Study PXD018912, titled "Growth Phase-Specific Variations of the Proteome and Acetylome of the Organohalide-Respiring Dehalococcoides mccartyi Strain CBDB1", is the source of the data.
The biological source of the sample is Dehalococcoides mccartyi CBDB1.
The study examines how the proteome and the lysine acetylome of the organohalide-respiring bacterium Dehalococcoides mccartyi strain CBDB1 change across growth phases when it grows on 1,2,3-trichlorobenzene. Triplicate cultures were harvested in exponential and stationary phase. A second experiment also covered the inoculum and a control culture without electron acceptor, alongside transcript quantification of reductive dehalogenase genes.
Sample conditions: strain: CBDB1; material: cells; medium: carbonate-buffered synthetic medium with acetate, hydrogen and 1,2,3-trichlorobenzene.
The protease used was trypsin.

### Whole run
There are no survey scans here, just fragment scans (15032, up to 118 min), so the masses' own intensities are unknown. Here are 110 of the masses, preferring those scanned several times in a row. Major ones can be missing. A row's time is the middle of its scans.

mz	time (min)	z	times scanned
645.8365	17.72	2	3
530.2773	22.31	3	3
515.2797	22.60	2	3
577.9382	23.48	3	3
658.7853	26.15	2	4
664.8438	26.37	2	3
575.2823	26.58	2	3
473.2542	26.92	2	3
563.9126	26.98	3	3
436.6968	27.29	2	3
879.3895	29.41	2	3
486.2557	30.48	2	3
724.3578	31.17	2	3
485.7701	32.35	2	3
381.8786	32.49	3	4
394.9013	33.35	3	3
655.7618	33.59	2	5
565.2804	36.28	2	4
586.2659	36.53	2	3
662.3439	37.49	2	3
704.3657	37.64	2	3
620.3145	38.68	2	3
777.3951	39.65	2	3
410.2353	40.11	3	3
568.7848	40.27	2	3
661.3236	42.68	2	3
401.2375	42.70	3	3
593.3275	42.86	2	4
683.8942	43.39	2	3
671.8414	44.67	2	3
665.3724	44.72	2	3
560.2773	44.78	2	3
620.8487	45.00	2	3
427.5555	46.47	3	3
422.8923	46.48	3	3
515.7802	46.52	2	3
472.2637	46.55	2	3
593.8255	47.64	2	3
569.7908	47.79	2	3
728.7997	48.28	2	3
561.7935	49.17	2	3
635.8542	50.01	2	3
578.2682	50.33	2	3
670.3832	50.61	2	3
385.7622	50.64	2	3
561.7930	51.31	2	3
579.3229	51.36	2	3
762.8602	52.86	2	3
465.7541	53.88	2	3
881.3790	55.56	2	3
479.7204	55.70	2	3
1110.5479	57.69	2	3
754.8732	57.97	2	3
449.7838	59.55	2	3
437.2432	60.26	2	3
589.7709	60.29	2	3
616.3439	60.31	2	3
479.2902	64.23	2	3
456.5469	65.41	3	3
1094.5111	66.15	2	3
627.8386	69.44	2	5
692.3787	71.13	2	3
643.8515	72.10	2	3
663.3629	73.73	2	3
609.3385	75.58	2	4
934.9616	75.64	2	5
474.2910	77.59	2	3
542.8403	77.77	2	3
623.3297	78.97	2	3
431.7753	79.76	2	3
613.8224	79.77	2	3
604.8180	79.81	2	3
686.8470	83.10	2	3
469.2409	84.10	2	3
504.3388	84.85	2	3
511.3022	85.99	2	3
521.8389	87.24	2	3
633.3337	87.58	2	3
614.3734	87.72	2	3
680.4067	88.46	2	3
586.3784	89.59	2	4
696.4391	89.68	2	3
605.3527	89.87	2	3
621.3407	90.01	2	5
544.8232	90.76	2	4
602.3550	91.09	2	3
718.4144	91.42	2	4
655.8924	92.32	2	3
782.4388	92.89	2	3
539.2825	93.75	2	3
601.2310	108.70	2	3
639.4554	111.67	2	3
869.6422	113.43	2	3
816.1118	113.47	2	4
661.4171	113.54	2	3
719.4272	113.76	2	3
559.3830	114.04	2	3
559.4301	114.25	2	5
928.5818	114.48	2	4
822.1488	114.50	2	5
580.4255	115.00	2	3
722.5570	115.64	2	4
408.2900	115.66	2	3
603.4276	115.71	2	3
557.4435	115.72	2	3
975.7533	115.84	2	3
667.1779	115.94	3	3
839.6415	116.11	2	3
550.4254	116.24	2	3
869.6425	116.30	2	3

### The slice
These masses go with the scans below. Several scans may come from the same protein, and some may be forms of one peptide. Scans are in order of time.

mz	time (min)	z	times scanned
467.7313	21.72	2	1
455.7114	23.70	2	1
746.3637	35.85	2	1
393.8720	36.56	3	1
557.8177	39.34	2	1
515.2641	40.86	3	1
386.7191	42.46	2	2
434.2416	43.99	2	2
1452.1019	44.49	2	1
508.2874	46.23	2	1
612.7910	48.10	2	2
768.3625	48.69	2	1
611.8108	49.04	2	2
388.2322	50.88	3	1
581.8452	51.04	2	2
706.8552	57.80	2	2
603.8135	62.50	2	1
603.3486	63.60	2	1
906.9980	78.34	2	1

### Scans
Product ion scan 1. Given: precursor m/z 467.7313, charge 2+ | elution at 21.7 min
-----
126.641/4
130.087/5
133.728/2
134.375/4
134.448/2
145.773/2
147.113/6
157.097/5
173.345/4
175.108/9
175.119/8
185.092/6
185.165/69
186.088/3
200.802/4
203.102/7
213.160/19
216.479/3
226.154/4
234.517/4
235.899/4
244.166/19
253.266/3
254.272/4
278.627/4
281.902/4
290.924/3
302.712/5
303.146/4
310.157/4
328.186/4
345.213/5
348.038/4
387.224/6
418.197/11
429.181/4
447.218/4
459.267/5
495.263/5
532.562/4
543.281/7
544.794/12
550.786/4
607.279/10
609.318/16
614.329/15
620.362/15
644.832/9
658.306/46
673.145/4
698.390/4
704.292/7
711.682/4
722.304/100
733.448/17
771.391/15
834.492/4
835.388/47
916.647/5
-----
Fragment assignments:
y(1) +K: 147.113
y(2) +P: 244.166
y(3) +T: 345.213
y(5) +M[Oxidation]D: 607.279
y(6) +D: 722.304
y(7) +L: 835.388
y(7) 2+: 418.197
b(2) +VL: 213.160
b(3) +D: 328.186
y(1)-NH3: 130.087
y(2)-H2O: 226.154
y(5)-CH4SO: 543.281
y(6)-CH4SO: 658.306
y(6)-H2O: 704.292
y(7)-CH4SO: 771.391
a(2): 185.165
Candidate sequences:
1. VLDM[Oxidation]DTPK - secure

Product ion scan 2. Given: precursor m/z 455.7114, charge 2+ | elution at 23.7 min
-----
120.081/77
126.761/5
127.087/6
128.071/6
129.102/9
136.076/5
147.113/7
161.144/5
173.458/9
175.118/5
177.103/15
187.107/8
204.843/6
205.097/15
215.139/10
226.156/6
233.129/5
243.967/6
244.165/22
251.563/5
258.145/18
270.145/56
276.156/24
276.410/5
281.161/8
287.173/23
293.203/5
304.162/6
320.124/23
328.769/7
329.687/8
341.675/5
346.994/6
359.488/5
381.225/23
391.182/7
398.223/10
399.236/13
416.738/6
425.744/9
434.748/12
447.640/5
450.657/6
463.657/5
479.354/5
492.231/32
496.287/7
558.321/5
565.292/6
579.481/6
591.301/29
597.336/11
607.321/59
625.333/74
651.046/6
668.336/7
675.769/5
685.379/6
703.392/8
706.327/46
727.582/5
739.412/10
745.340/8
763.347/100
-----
Fragment assignments:
y(1) +K: 147.113
y(2) +E: 276.156
y(3) +D: 391.182
y(4) +T: 492.231
y(5) +V: 591.301
y(6) +D: 706.327
y(7) +G: 763.347
b(2) +FG: 205.097
b(3) +D: 320.124
y(1)-H2O: 129.102
y(2)-H2O: 258.145
y(7)-H2O: 745.340
a(2): 177.103
F immonium: 120.081
Candidate sequences:
1. FGDVTDEK - secure

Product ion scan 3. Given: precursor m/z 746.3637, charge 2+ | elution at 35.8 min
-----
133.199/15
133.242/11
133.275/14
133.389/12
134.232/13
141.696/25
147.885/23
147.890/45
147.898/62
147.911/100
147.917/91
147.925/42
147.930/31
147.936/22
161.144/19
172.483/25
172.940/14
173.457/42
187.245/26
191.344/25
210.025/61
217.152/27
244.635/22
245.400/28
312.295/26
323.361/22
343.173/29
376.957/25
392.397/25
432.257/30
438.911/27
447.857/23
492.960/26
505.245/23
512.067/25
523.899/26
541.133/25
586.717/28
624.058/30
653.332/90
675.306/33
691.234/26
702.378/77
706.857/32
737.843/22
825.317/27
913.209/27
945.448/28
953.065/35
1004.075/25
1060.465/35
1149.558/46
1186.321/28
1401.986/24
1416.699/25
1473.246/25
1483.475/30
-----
Fragment assignments:
y(4): 432.257
y(10): 1149.558
y(11) 2+ +R: 653.332
b(3) +ADR: 343.173
b(8): 945.448
b(9) +D: 1060.465
prec-NH3 2+: 737.843
Candidate sequences:
1. ADRPLNYDDAVSR - uncertain

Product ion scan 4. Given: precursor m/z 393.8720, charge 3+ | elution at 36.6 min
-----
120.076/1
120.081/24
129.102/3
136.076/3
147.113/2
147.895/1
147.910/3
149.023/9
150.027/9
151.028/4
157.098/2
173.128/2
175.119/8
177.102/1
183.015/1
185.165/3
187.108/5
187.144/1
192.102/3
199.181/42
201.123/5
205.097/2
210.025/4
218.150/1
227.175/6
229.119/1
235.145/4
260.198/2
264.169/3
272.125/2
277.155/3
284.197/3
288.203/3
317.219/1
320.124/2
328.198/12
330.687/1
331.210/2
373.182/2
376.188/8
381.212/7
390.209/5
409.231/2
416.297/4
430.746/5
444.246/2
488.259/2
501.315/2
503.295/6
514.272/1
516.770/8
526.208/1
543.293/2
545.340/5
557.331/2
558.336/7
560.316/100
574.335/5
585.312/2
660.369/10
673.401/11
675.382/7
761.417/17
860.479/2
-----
Compared with scan 2, this peptide measures about 269.19 Da heavier. The peaks in common include that scan's b(2) and b(3). Moved by the same mass: scan 2's y(1) to 416.297 (y(3) here), y(2) to 545.340 (y(4) here), y(3) to 660.369 (y(5) here), y(4) to 761.417 (y(6) here), y(5) to 860.479 (y(7) here).
Fragment assignments:
y(1) +R: 175.119
y(2) +L: 288.203
y(3) +K: 416.297
y(4) +E: 545.340
y(5) +D: 660.369
y(5) 2+: 330.687
y(6) +T: 761.417
y(6) 2+: 381.212
y(7) +V: 860.479
y(7) 2+: 430.746
y(8) 2+ +D: 488.259
y(9) 2+ +G: 516.770
b(2) +FG: 205.097
b(3) +D: 320.124
y(4)-H2O 2+: 264.169
a(2): 177.102
internal GDV: 272.125
F immonium: 120.081
Candidate sequences:
1. FGDVTDEKLR - secure

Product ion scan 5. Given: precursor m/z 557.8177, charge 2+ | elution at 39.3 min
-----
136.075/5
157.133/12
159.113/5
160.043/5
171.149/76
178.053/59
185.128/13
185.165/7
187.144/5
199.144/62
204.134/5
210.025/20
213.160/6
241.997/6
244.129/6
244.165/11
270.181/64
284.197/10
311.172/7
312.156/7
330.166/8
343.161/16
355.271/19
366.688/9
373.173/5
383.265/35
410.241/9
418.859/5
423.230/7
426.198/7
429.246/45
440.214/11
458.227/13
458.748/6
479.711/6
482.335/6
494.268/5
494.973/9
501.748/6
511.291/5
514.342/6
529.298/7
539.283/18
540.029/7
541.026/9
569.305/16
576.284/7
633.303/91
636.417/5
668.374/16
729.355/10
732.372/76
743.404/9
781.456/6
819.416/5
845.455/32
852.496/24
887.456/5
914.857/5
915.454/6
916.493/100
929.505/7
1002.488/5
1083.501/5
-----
Fragment assignments:
y(2) +GK: 204.134
y(5) +PGA: 429.246
y(6) +M[Oxidation]: 576.284
y(7) +G: 633.303
y(8) +V: 732.372
y(8) 2+: 366.688
y(9) +L: 845.455
y(9) 2+: 423.230
y(10) +A: 916.493
y(10) 2+: 458.748
b(2) +VV: 199.144
b(3) +A: 270.181
b(4) +L: 383.265
b(5) +V: 482.335
y(7)-CH4SO: 569.305
y(9)-CH4SO: 781.456
y(10)-CH4SO: 852.496
b(7)-H2O: 668.374
a(2): 171.149
a(4): 355.271
internal AL-CO: 157.133
internal AL: 185.128
internal LV-CO: 185.165
internal LV: 213.160
internal VAL: 284.197
Candidate sequences:
1. VVALVGM[Oxidation]PGAGK - secure

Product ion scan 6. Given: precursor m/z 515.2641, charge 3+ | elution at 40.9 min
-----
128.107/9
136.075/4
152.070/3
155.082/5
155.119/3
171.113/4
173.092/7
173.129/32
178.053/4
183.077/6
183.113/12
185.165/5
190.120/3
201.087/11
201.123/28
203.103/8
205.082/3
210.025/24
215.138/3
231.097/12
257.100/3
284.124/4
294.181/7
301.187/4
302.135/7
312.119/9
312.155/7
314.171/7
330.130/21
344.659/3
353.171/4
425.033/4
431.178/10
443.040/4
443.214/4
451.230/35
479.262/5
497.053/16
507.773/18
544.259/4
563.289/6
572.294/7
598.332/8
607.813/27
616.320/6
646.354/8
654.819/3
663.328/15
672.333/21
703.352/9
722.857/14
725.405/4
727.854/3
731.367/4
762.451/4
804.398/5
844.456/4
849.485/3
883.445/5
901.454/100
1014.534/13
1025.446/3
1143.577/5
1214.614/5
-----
Fragment assignments:
y(2) +FK: 294.181
y(4) +GQ: 479.262
y(5) +H: 616.320
y(6) +S: 703.352
y(7) +T: 804.398
y(8) +P: 901.454
y(8) 2+: 451.230
y(9) +L: 1014.534
y(9) 2+: 507.773
y(10) +E: 1143.577
y(10) 2+: 572.294
y(11) +A: 1214.614
y(11) 2+: 607.813
y(12) 2+ +E: 672.333
y(13) 2+ +T: 722.857
b(2) +VT: 201.123
y(8)-H2O: 883.445
y(10)-H2O 2+: 563.289
y(12)-H2O 2+: 663.328
b(2)-H2O: 183.113
b(3)-H2O: 312.155
a(2): 173.129
internal EA-CO: 173.092
internal EA-H2O: 183.077
internal EA: 201.087
internal TE-CO: 203.103
internal TE: 231.097
internal TEA-H2O: 284.124
internal TEA: 302.135
internal EAE-H2O: 312.119
internal AEL: 314.171
internal EAE: 330.130
internal TEAE: 431.178
internal EAEL: 443.214
Candidate sequences:
1. VTEAELPTSHGQFK - secure

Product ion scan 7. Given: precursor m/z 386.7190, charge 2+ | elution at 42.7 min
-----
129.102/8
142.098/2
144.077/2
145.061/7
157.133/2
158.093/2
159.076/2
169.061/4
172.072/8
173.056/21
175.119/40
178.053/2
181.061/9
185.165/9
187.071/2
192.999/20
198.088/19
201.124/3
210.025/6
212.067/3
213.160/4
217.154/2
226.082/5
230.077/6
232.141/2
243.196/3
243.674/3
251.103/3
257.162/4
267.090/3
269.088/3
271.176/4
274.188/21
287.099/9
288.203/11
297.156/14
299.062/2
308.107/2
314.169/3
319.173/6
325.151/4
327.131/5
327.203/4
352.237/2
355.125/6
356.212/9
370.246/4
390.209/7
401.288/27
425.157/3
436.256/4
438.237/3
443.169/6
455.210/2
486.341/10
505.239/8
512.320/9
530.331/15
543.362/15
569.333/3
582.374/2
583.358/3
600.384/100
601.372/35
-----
Fragment assignments:
y(1) +R: 175.119
y(2) +V: 274.188
y(4) +VL: 486.341
y(4) 2+: 243.674
y(5) +G: 543.362
y(6) +G: 600.384
b(1) +[Carbamyl]-E: 173.056
b(2) +G: 230.077
b(3) +G: 287.099
y(1)-NH3: 158.093
y(2)-NH3: 257.162
y(3)-NH3: 370.246
y(6)-NH3: 583.358
b(2)-H2O: 212.067
b(3)-H2O: 269.088
a(1): 145.061
internal VL-CO: 185.165
internal VL: 213.160
internal GGVL: 327.203
Candidate sequences:
1. [Carbamyl]-EGGVLVR - probable

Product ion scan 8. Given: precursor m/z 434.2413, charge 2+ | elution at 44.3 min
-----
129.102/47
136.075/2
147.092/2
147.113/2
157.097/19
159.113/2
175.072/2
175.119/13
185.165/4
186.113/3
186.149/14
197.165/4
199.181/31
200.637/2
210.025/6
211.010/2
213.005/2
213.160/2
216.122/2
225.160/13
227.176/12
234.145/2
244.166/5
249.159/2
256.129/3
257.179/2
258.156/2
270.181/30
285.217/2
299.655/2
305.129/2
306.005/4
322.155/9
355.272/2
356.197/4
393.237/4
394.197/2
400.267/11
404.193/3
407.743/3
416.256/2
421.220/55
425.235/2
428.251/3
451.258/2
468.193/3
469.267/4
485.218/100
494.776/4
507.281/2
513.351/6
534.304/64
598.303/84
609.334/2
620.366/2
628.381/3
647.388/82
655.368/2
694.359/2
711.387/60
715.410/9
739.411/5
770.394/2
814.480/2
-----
Fragment assignments:
y(1) +R: 175.119
y(2) +M[Oxidation]: 322.155
y(3) +Y: 485.218
y(4) +L: 598.303
y(4) 2+: 299.655
y(5) +L: 711.387
y(5) 2+: 356.197
b(2) +GV: 157.097
b(3) +L: 270.181
y(2)-CH4SO: 258.156
y(2)-NH3: 305.129
y(3)-CH4SO: 421.220
y(3)-NH3: 468.193
y(4)-CH4SO: 534.304
y(5)-CH4SO: 647.388
y(5)-NH3: 694.359
a(2): 129.102
prec-H2O 2+: 425.235
internal VL-CO: 185.165
internal LL-CO: 199.181
internal VL: 213.160
internal LL: 227.176
Y immonium: 136.075
Candidate sequences:
1. GVLLYM[Oxidation]R - secure

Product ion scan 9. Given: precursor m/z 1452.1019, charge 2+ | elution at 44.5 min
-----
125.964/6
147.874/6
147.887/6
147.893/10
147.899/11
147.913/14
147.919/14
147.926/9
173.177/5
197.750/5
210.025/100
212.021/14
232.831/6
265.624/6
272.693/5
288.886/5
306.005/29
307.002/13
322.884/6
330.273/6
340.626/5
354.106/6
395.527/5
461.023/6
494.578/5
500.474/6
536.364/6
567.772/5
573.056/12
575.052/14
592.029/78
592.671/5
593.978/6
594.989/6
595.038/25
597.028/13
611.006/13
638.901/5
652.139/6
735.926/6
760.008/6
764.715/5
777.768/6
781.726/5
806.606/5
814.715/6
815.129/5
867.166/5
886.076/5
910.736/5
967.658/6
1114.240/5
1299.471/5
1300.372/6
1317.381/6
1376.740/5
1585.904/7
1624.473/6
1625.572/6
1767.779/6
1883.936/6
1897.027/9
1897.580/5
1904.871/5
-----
Fragment assignments: no ion series assigned
Candidate sequences: unassigned

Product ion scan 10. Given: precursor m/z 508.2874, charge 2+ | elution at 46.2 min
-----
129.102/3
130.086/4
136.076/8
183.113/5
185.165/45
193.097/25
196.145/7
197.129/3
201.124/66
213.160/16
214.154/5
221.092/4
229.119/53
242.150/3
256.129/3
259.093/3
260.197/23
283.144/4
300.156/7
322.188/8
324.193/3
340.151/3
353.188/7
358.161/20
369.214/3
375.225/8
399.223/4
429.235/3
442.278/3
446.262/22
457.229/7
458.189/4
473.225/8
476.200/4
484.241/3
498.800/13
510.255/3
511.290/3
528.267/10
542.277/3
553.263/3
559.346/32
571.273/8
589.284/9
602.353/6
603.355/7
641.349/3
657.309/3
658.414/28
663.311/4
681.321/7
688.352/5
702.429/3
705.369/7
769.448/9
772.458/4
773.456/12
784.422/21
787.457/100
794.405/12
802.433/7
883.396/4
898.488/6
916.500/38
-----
Fragment assignments:
y(2) +IK: 260.197
y(3) +D: 375.225
y(4) +A: 446.262
y(5) +I: 559.346
y(6) +V: 658.414
y(7) +E: 787.457
y(8) +E: 916.500
b(2) +VE: 229.119
b(3) +E: 358.161
b(4) +V: 457.229
b(6) +IA: 641.349
y(1)-H2O: 129.102
y(1)-NH3: 130.086
y(4)-NH3: 429.235
y(7)-H2O: 769.448
y(8)-H2O: 898.488
b(3)-H2O: 340.151
a(2): 201.124
internal VI-CO: 185.165
internal VI: 213.160
internal EE: 259.093
internal IAD: 300.156
internal VIAD: 399.223
Candidate sequences:
1. VEEVIADIK - secure
Probable second peptide in the scan: GYIAHPDEI/2 at m/z 507.75, with b(2) 221.092, y(4) 473.225, b(5) 542.277, y(6) 681.321, y(7) 794.405, b(8) 883.396

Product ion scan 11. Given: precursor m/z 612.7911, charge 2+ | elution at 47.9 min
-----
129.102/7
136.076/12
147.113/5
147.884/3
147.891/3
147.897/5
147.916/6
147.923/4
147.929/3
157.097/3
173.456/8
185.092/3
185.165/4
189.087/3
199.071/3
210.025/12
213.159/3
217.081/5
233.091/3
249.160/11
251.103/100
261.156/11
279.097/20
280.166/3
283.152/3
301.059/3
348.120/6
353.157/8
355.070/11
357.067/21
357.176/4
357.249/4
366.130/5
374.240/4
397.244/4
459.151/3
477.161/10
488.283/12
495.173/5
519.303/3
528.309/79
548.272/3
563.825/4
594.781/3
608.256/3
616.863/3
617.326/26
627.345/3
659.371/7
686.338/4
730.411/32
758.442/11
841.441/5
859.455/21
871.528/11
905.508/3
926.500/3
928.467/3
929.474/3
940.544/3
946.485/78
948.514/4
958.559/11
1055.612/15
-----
Fragment assignments:
y(1) +K: 147.113
y(2) +N: 261.156
y(3) +I: 374.240
y(4) +N: 488.283
y(5) +E: 617.326
y(6) +I: 730.411
y(7) +E: 859.455
y(8) +S: 946.485
b(2) +DY: 279.097
b(3) +S: 366.130
b(4) +E: 495.173
b(5) +I: 608.256
y(1)-H2O: 129.102
y(7)-H2O: 841.441
y(8)-H2O: 928.467
b(3)-H2O: 348.120
b(4)-H2O: 477.161
a(2): 251.103
internal SE-CO: 189.087
internal SE-H2O: 199.071
internal SE: 217.081
internal IEN: 357.176
Y immonium: 136.076
y(8)-H2O isotope: 929.474
Candidate sequences:
1. DYSEIENINK - secure
Probable second peptide in the scan: VAPSLVNSTPIK/2 at m/z 613.36, with y(3) 357.249, y(6) 659.371, y(7) 758.442, y(8) 871.528, y(9) 958.559, y(10) 1055.612

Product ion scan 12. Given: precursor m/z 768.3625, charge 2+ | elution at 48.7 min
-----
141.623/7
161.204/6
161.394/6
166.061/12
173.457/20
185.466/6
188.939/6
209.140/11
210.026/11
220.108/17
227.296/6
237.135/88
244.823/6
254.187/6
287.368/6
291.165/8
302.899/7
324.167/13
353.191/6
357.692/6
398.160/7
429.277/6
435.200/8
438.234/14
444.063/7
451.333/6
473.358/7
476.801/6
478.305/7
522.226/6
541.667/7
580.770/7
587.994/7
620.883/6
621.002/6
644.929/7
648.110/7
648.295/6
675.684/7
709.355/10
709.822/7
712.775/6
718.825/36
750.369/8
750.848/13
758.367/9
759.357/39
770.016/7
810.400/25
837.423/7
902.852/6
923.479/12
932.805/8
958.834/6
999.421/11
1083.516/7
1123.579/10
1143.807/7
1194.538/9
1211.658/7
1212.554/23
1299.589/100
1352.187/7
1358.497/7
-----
Fragment assignments:
y(3) +GSK: 291.165
y(4) +F: 438.234
y(7) +GDV: 709.355
y(8) +T: 810.400
y(9) +I: 923.479
y(10) +C[Carbamidomethyl]: 1083.516
y(11) +E: 1212.554
y(12) +S: 1299.589
y(13) 2+ +H: 718.825
b(2) +VH: 237.135
b(3) +S: 324.167
b(9): 999.421
y(11)-H2O: 1194.538
y(13)-H2O 2+: 709.822
b(4)-H2O: 435.200
a(2): 209.140
prec-H2O 2+: 759.357
Candidate sequences:
1. VHSEC[Carbamidomethyl]ITGDVFGSK - secure

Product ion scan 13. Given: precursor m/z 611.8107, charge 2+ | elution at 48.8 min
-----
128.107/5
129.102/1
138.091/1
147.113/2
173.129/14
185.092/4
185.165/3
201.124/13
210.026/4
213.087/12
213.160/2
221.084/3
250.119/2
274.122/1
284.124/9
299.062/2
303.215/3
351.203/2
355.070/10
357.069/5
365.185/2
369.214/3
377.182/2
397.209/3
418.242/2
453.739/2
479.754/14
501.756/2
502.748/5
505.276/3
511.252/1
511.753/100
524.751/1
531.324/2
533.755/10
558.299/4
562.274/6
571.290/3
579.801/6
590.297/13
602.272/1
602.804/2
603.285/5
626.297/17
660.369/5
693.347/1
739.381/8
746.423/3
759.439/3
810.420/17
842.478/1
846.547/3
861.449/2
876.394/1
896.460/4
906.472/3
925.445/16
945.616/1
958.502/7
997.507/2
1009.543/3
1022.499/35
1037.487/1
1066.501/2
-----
Fragment assignments:
y(1) +K: 147.113
y(3) +M[Oxidation]A: 365.185
y(5) +NF: 626.297
y(6) +I: 739.381
y(7) +A: 810.420
y(8) +D: 925.445
y(9) +P: 1022.499
y(9) 2+: 511.753
y(10) 2+ +T: 562.274
b(2) +VT: 201.124
y(1)-H2O: 129.102
y(7)-CH4SO: 746.423
y(8)-CH4SO: 861.449
y(9)-CH4SO: 958.502
y(9)-CH4SO 2+: 479.754
y(9)-H2O 2+: 502.748
a(2): 173.129
prec-H2O 2+: 602.804
internal PD-CO: 185.092
internal PD: 213.087
internal PDA: 284.124
internal PDAI: 397.209
internal PDAIN: 511.252
Candidate sequences:
1. VTPDAINFM[Oxidation]AK - secure

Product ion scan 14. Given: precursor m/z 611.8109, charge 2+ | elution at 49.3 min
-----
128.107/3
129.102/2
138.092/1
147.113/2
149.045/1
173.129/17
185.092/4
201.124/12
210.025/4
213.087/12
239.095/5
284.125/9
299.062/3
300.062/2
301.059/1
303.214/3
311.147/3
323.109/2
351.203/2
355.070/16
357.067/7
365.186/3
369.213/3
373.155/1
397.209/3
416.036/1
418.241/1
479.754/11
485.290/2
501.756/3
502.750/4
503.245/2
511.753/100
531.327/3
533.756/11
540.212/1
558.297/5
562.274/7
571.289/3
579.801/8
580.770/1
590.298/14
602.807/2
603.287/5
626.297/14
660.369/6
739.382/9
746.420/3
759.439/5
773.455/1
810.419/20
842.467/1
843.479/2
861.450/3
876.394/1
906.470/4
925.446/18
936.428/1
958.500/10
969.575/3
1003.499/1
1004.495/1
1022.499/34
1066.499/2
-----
The same precursor as scan 13. Shared peaks include that scan's y(3), y(5), y(6), y(7), y(8), y(9), y(9) 2+ and y(10) 2+.
Fragment assignments:
y(1) +K: 147.113
y(3) +M[Oxidation]A: 365.186
y(5) +NF: 626.297
y(6) +I: 739.382
y(7) +A: 810.419
y(8) +D: 925.446
y(9) +P: 1022.499
y(9) 2+: 511.753
y(10) 2+ +T: 562.274
b(2) +VT: 201.124
y(1)-H2O: 129.102
y(7)-CH4SO: 746.420
y(8)-CH4SO: 861.450
y(9)-CH4SO: 958.500
y(9)-H2O: 1004.495
y(9)-CH4SO 2+: 479.754
y(9)-H2O 2+: 502.750
y(9)-NH3 2+: 503.245
a(2): 173.129
prec-H2O 2+: 602.807
internal PD-CO: 185.092
internal PD: 213.087
internal PDA: 284.125
internal PDAI: 397.209
Candidate sequences:
1. VTPDAINFM[Oxidation]AK - secure

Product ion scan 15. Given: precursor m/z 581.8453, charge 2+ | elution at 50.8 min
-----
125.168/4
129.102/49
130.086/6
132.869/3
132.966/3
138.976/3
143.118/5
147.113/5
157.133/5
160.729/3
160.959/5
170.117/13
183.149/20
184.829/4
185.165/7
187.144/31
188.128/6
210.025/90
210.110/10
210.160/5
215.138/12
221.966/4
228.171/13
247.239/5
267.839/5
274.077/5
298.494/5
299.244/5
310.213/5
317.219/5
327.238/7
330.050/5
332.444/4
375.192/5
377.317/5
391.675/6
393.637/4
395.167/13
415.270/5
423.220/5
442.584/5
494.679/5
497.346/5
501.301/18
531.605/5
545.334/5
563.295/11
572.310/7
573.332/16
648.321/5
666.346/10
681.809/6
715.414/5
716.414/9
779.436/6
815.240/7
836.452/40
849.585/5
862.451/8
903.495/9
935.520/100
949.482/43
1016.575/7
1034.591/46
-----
Fragment assignments:
y(1) +K: 147.113
y(3) +GI: 317.219
y(6) +EGY: 666.346
y(7) +L: 779.436
y(8) +G: 836.452
y(9) +V: 935.520
y(10) +V: 1034.591
b(2) +KV: 228.171
b(3) +V: 327.238
b(5) +GL: 497.346
b(9): 903.495
b(10) +I: 1016.575
y(1)-H2O: 129.102
y(1)-NH3: 130.086
b(2)-H2O: 210.160
b(3)-NH3: 310.213
a(3): 299.244
prec-NH3 2+: 573.332
Candidate sequences:
1. KVVGLEGYGIK - secure

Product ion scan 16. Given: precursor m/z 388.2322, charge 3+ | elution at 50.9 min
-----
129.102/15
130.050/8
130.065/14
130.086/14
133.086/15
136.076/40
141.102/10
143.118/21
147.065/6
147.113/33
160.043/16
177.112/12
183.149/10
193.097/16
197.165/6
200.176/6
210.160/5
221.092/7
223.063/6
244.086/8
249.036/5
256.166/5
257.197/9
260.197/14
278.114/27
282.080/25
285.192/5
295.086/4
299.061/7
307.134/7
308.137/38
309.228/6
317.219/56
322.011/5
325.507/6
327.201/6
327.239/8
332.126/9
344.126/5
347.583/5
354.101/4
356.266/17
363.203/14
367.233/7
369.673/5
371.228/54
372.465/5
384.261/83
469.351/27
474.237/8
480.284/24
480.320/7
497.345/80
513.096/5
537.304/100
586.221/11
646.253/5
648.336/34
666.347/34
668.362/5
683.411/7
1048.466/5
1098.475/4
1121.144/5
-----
The same neutral mass as scan 15, at another charge and at about the same time. Recurring here: that scan's b(3), b(5), y(1), y(3) and y(6).
Fragment assignments:
y(1) +K: 147.113
y(2) +I: 260.197
y(3) +G: 317.219
y(4) +Y: 480.284
y(5) +G: 537.304
y(6) +E: 666.347
b(3) +KVV: 327.239
b(4) +G: 384.261
b(5) +L: 497.345
b(7) +EG: 683.411
y(1)-H2O: 129.102
y(1)-NH3: 130.086
y(6)-H2O: 648.336
b(2)-H2O: 210.160
b(3)-H2O: 309.228
b(4)-NH3: 367.233
b(5)-NH3: 480.320
a(2): 200.176
a(4): 356.266
a(5): 469.351
internal GY-CO: 193.097
internal GY: 221.092
internal VVG: 256.166
internal GYG: 278.114
Y immonium: 136.076
Candidate sequences:
1. KVVGLEGYGIK - secure

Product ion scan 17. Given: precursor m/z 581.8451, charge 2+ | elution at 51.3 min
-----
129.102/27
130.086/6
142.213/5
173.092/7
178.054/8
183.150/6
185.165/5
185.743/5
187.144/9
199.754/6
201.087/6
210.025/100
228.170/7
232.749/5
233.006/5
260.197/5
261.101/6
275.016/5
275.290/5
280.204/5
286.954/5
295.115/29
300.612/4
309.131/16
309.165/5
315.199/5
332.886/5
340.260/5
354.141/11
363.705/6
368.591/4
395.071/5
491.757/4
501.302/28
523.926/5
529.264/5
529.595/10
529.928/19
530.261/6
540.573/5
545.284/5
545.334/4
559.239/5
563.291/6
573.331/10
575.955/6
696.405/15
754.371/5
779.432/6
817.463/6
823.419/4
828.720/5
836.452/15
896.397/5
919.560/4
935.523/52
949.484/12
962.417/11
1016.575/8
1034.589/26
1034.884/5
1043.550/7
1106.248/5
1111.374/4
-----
The same precursor as scan 15. Recurring here: that scan's b(2), b(10), y(7), y(8), y(9) and y(10).
Fragment assignments:
y(2) +IK: 260.197
y(7): 779.432
y(8) +G: 836.452
y(9) +V: 935.523
y(10) +V: 1034.589
b(2) +KV: 228.170
b(10): 1016.575
y(1)-H2O: 129.102
y(1)-NH3: 130.086
prec-NH3 2+: 573.331
Candidate sequences:
1. KVVGLEGYGIK - secure

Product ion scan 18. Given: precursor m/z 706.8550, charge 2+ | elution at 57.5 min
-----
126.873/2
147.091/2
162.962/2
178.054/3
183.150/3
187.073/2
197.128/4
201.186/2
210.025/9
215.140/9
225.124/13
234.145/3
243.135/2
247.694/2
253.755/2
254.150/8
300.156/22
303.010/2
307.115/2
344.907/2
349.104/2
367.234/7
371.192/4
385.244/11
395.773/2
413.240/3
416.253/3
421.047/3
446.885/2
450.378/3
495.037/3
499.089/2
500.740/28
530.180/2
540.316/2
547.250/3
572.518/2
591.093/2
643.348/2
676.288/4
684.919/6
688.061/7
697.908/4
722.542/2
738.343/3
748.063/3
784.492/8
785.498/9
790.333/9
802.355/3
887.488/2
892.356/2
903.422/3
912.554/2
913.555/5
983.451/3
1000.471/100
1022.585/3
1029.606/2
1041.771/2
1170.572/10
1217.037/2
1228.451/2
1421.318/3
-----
Fragment assignments:
y(4): 547.250
y(5) +E: 676.288
y(6) +N: 790.333
y(7) +L: 903.422
y(8) +P: 1000.471
y(8) 2+: 500.740
y(10) +GL: 1170.572
b(2) +EL: 243.135
b(3) +G: 300.156
b(4) +L: 413.240
y(8)-NH3: 983.451
b(2)-H2O: 225.124
a(2): 215.140
a(4): 385.244
Candidate sequences:
1. ELGLPLNEENER - secure

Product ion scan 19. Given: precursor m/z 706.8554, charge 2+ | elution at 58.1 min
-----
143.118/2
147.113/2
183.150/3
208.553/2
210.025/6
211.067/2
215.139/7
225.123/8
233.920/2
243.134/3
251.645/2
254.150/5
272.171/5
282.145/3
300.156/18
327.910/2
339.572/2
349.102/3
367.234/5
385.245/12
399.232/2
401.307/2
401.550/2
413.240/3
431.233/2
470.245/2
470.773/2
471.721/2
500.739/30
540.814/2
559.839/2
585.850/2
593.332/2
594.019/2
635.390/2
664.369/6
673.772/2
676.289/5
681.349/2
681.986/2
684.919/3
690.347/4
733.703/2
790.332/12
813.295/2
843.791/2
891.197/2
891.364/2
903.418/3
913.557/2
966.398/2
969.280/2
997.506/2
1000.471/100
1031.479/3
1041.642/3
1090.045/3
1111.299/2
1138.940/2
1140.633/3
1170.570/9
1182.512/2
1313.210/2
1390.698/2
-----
The same precursor as scan 18. Shared peaks include that scan's b(3), b(4), y(5), y(6), y(7), y(8), y(8) 2+ and y(10).
Fragment assignments:
y(5): 676.289
y(6) +N: 790.332
y(7) +L: 903.418
y(8) +P: 1000.471
y(8) 2+: 500.739
y(10) +GL: 1170.570
b(2) +EL: 243.134
b(3) +G: 300.156
b(4) +L: 413.240
b(2)-H2O: 225.123
b(3)-H2O: 282.145
a(2): 215.139
a(4): 385.245
Candidate sequences:
1. ELGLPLNEENER - secure

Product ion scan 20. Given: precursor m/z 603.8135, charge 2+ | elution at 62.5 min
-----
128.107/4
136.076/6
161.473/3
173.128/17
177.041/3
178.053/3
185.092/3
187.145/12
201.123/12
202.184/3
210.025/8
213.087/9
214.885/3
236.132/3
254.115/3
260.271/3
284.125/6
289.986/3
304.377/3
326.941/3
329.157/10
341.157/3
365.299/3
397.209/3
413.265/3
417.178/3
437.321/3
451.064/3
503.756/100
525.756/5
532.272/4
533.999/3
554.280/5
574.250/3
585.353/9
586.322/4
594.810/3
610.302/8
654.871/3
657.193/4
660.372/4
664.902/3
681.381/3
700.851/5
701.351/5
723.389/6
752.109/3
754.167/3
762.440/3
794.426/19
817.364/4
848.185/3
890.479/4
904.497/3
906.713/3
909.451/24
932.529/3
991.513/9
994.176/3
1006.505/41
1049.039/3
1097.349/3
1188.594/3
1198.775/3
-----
Compared with scan 13, the neutral mass is about 15.99 Da lighter. Recurring here: scan 13's b(2). Shifted by that mass: scan 13's y(5) to 610.302, y(6) to 723.389, y(7) to 794.426, y(8) to 909.451, y(9) to 1006.505.
Fragment assignments:
y(5): 610.302
y(6) +I: 723.389
y(7) +A: 794.426
y(8) +D: 909.451
y(9) +P: 1006.505
y(9) 2+: 503.756
y(10) 2+ +T: 554.280
b(2) +VT: 201.123
a(2): 173.128
prec-H2O 2+: 594.810
internal PD-CO: 185.092
internal PD: 213.087
internal PDA: 284.125
internal PDAI: 397.209
Candidate sequences:
1. VTPDAINFMAK - secure

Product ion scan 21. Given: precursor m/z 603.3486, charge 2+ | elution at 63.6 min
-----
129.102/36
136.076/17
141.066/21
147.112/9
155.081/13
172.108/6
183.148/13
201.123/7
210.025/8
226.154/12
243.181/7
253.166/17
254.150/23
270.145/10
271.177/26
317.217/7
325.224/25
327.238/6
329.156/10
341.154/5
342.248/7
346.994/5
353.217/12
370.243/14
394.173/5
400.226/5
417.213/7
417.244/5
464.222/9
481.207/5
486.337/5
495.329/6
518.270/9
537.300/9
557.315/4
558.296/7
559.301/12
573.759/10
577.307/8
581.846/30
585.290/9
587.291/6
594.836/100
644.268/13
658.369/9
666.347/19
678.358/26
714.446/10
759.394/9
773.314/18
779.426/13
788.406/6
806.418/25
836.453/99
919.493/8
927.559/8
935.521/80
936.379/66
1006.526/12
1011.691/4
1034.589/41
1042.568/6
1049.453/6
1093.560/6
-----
Compared with scan 15, the neutral mass is about 43.01 Da heavier. The peaks in common include scan 15's y(1), y(3), y(6), y(7), y(8), y(9) and y(10). Moved by the same mass: scan 15's b(2) to 271.177, b(3) to 370.243.
Fragment assignments:
y(1) +K: 147.112
y(3) +GI: 317.217
y(5) +GY: 537.300
y(6) +E: 666.347
y(7) +L: 779.426
y(8) +G: 836.453
y(9) +V: 935.521
y(10) +V: 1034.589
b(1) +[Carbamyl]-K: 172.108
b(2) +V: 271.177
b(3) +V: 370.243
y(1)-H2O: 129.102
b(2)-H2O: 253.166
b(2)-NH3: 254.150
b(3)-NH3: 353.217
b(10)-NH3: 1042.568
a(2): 243.181
a(3): 342.248
prec-NH3 2+: 594.836
Y immonium: 136.076
Candidate sequences:
1. [Carbamyl]-KVVGLEGYGIK - probable

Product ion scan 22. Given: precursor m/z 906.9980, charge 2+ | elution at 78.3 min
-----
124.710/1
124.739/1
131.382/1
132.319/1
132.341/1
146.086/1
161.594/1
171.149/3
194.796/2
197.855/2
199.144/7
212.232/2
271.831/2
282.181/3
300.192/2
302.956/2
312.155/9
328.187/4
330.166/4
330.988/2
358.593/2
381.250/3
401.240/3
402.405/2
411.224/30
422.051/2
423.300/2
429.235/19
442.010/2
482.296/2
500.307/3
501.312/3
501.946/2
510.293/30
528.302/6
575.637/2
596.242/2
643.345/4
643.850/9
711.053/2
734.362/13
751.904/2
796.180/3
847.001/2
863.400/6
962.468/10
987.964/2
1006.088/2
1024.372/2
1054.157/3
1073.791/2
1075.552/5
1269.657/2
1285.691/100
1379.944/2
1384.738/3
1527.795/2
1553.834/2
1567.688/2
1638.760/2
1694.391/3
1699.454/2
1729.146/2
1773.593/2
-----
Fragment assignments:
y(6): 734.362
y(7) +E: 863.400
y(8) +V: 962.468
y(9) +I: 1075.552
y(11) +PI: 1285.691
y(11) 2+: 643.345
b(2) +VV: 199.144
b(3) +E: 328.187
b(4) +T: 429.235
b(5) +V: 528.302
b(4)-H2O: 411.224
b(5)-H2O: 510.293
a(2): 171.149
a(3): 300.192
a(4): 401.240
a(5): 500.307
internal VET-H2O: 312.155
internal VET: 330.166
Candidate sequences:
1. VVETVPIIVEPNSFNR - secure

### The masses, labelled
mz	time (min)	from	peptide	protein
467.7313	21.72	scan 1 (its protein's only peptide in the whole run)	VLDM[Oxidation]DTPK	nodI (rests on one peptide)
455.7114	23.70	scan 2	FGDVTDEK	cbdbA364
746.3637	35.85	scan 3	ADRPLNYDDAVSR (uncertain)	cbdbA364, if the peptide is right
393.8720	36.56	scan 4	FGDVTDEKLR	cbdbA364
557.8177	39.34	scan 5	VVALVGM[Oxidation]PGAGK	cbdbA364
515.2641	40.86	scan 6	VTEAELPTSHGQFK	ribA
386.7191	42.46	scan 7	[Carbamyl]-EGGVLVR	ribA
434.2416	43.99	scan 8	GVLLYM[Oxidation]R	ribA
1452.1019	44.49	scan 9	unknown	-
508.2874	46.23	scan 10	VEEVIADIK	ribA
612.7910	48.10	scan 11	DYSEIENINK	cbdbA364
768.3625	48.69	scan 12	VHSEC[Carbamidomethyl]ITGDVFGSK	ribA
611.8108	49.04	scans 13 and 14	VTPDAINFM[Oxidation]AK	ribA
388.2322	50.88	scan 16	KVVGLEGYGIK	ribA
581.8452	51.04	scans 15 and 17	KVVGLEGYGIK	ribA
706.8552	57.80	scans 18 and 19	ELGLPLNEENER	cbdbA364
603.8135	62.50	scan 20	VTPDAINFMAK	ribA
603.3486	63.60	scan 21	[Carbamyl]-KVVGLEGYGIK	ribA
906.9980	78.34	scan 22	VVETVPIIVEPNSFNR	ribA

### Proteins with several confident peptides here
- Scans 2, 4, 5, 11, 18 and 19: 5 peptides of Dephospho-CoA kinase (cbdbA364, A0A916KLU5). These scans cover residues 3-14, 31-52 and 139-148 of its 183 residues. Scan 3 may belong here too.
- Scans 6, 7, 8, 10, 12, 13, 14, 15, 16, 17, 20, 21 and 22: 8 peptides of Riboflavin biosynthesis protein RibBA (ribA, A0A916KMV6). These scans cover residues 6-14, 40-50, 134-140, 209-222, 253-266, 287-293 and 357-383 of its 403 residues.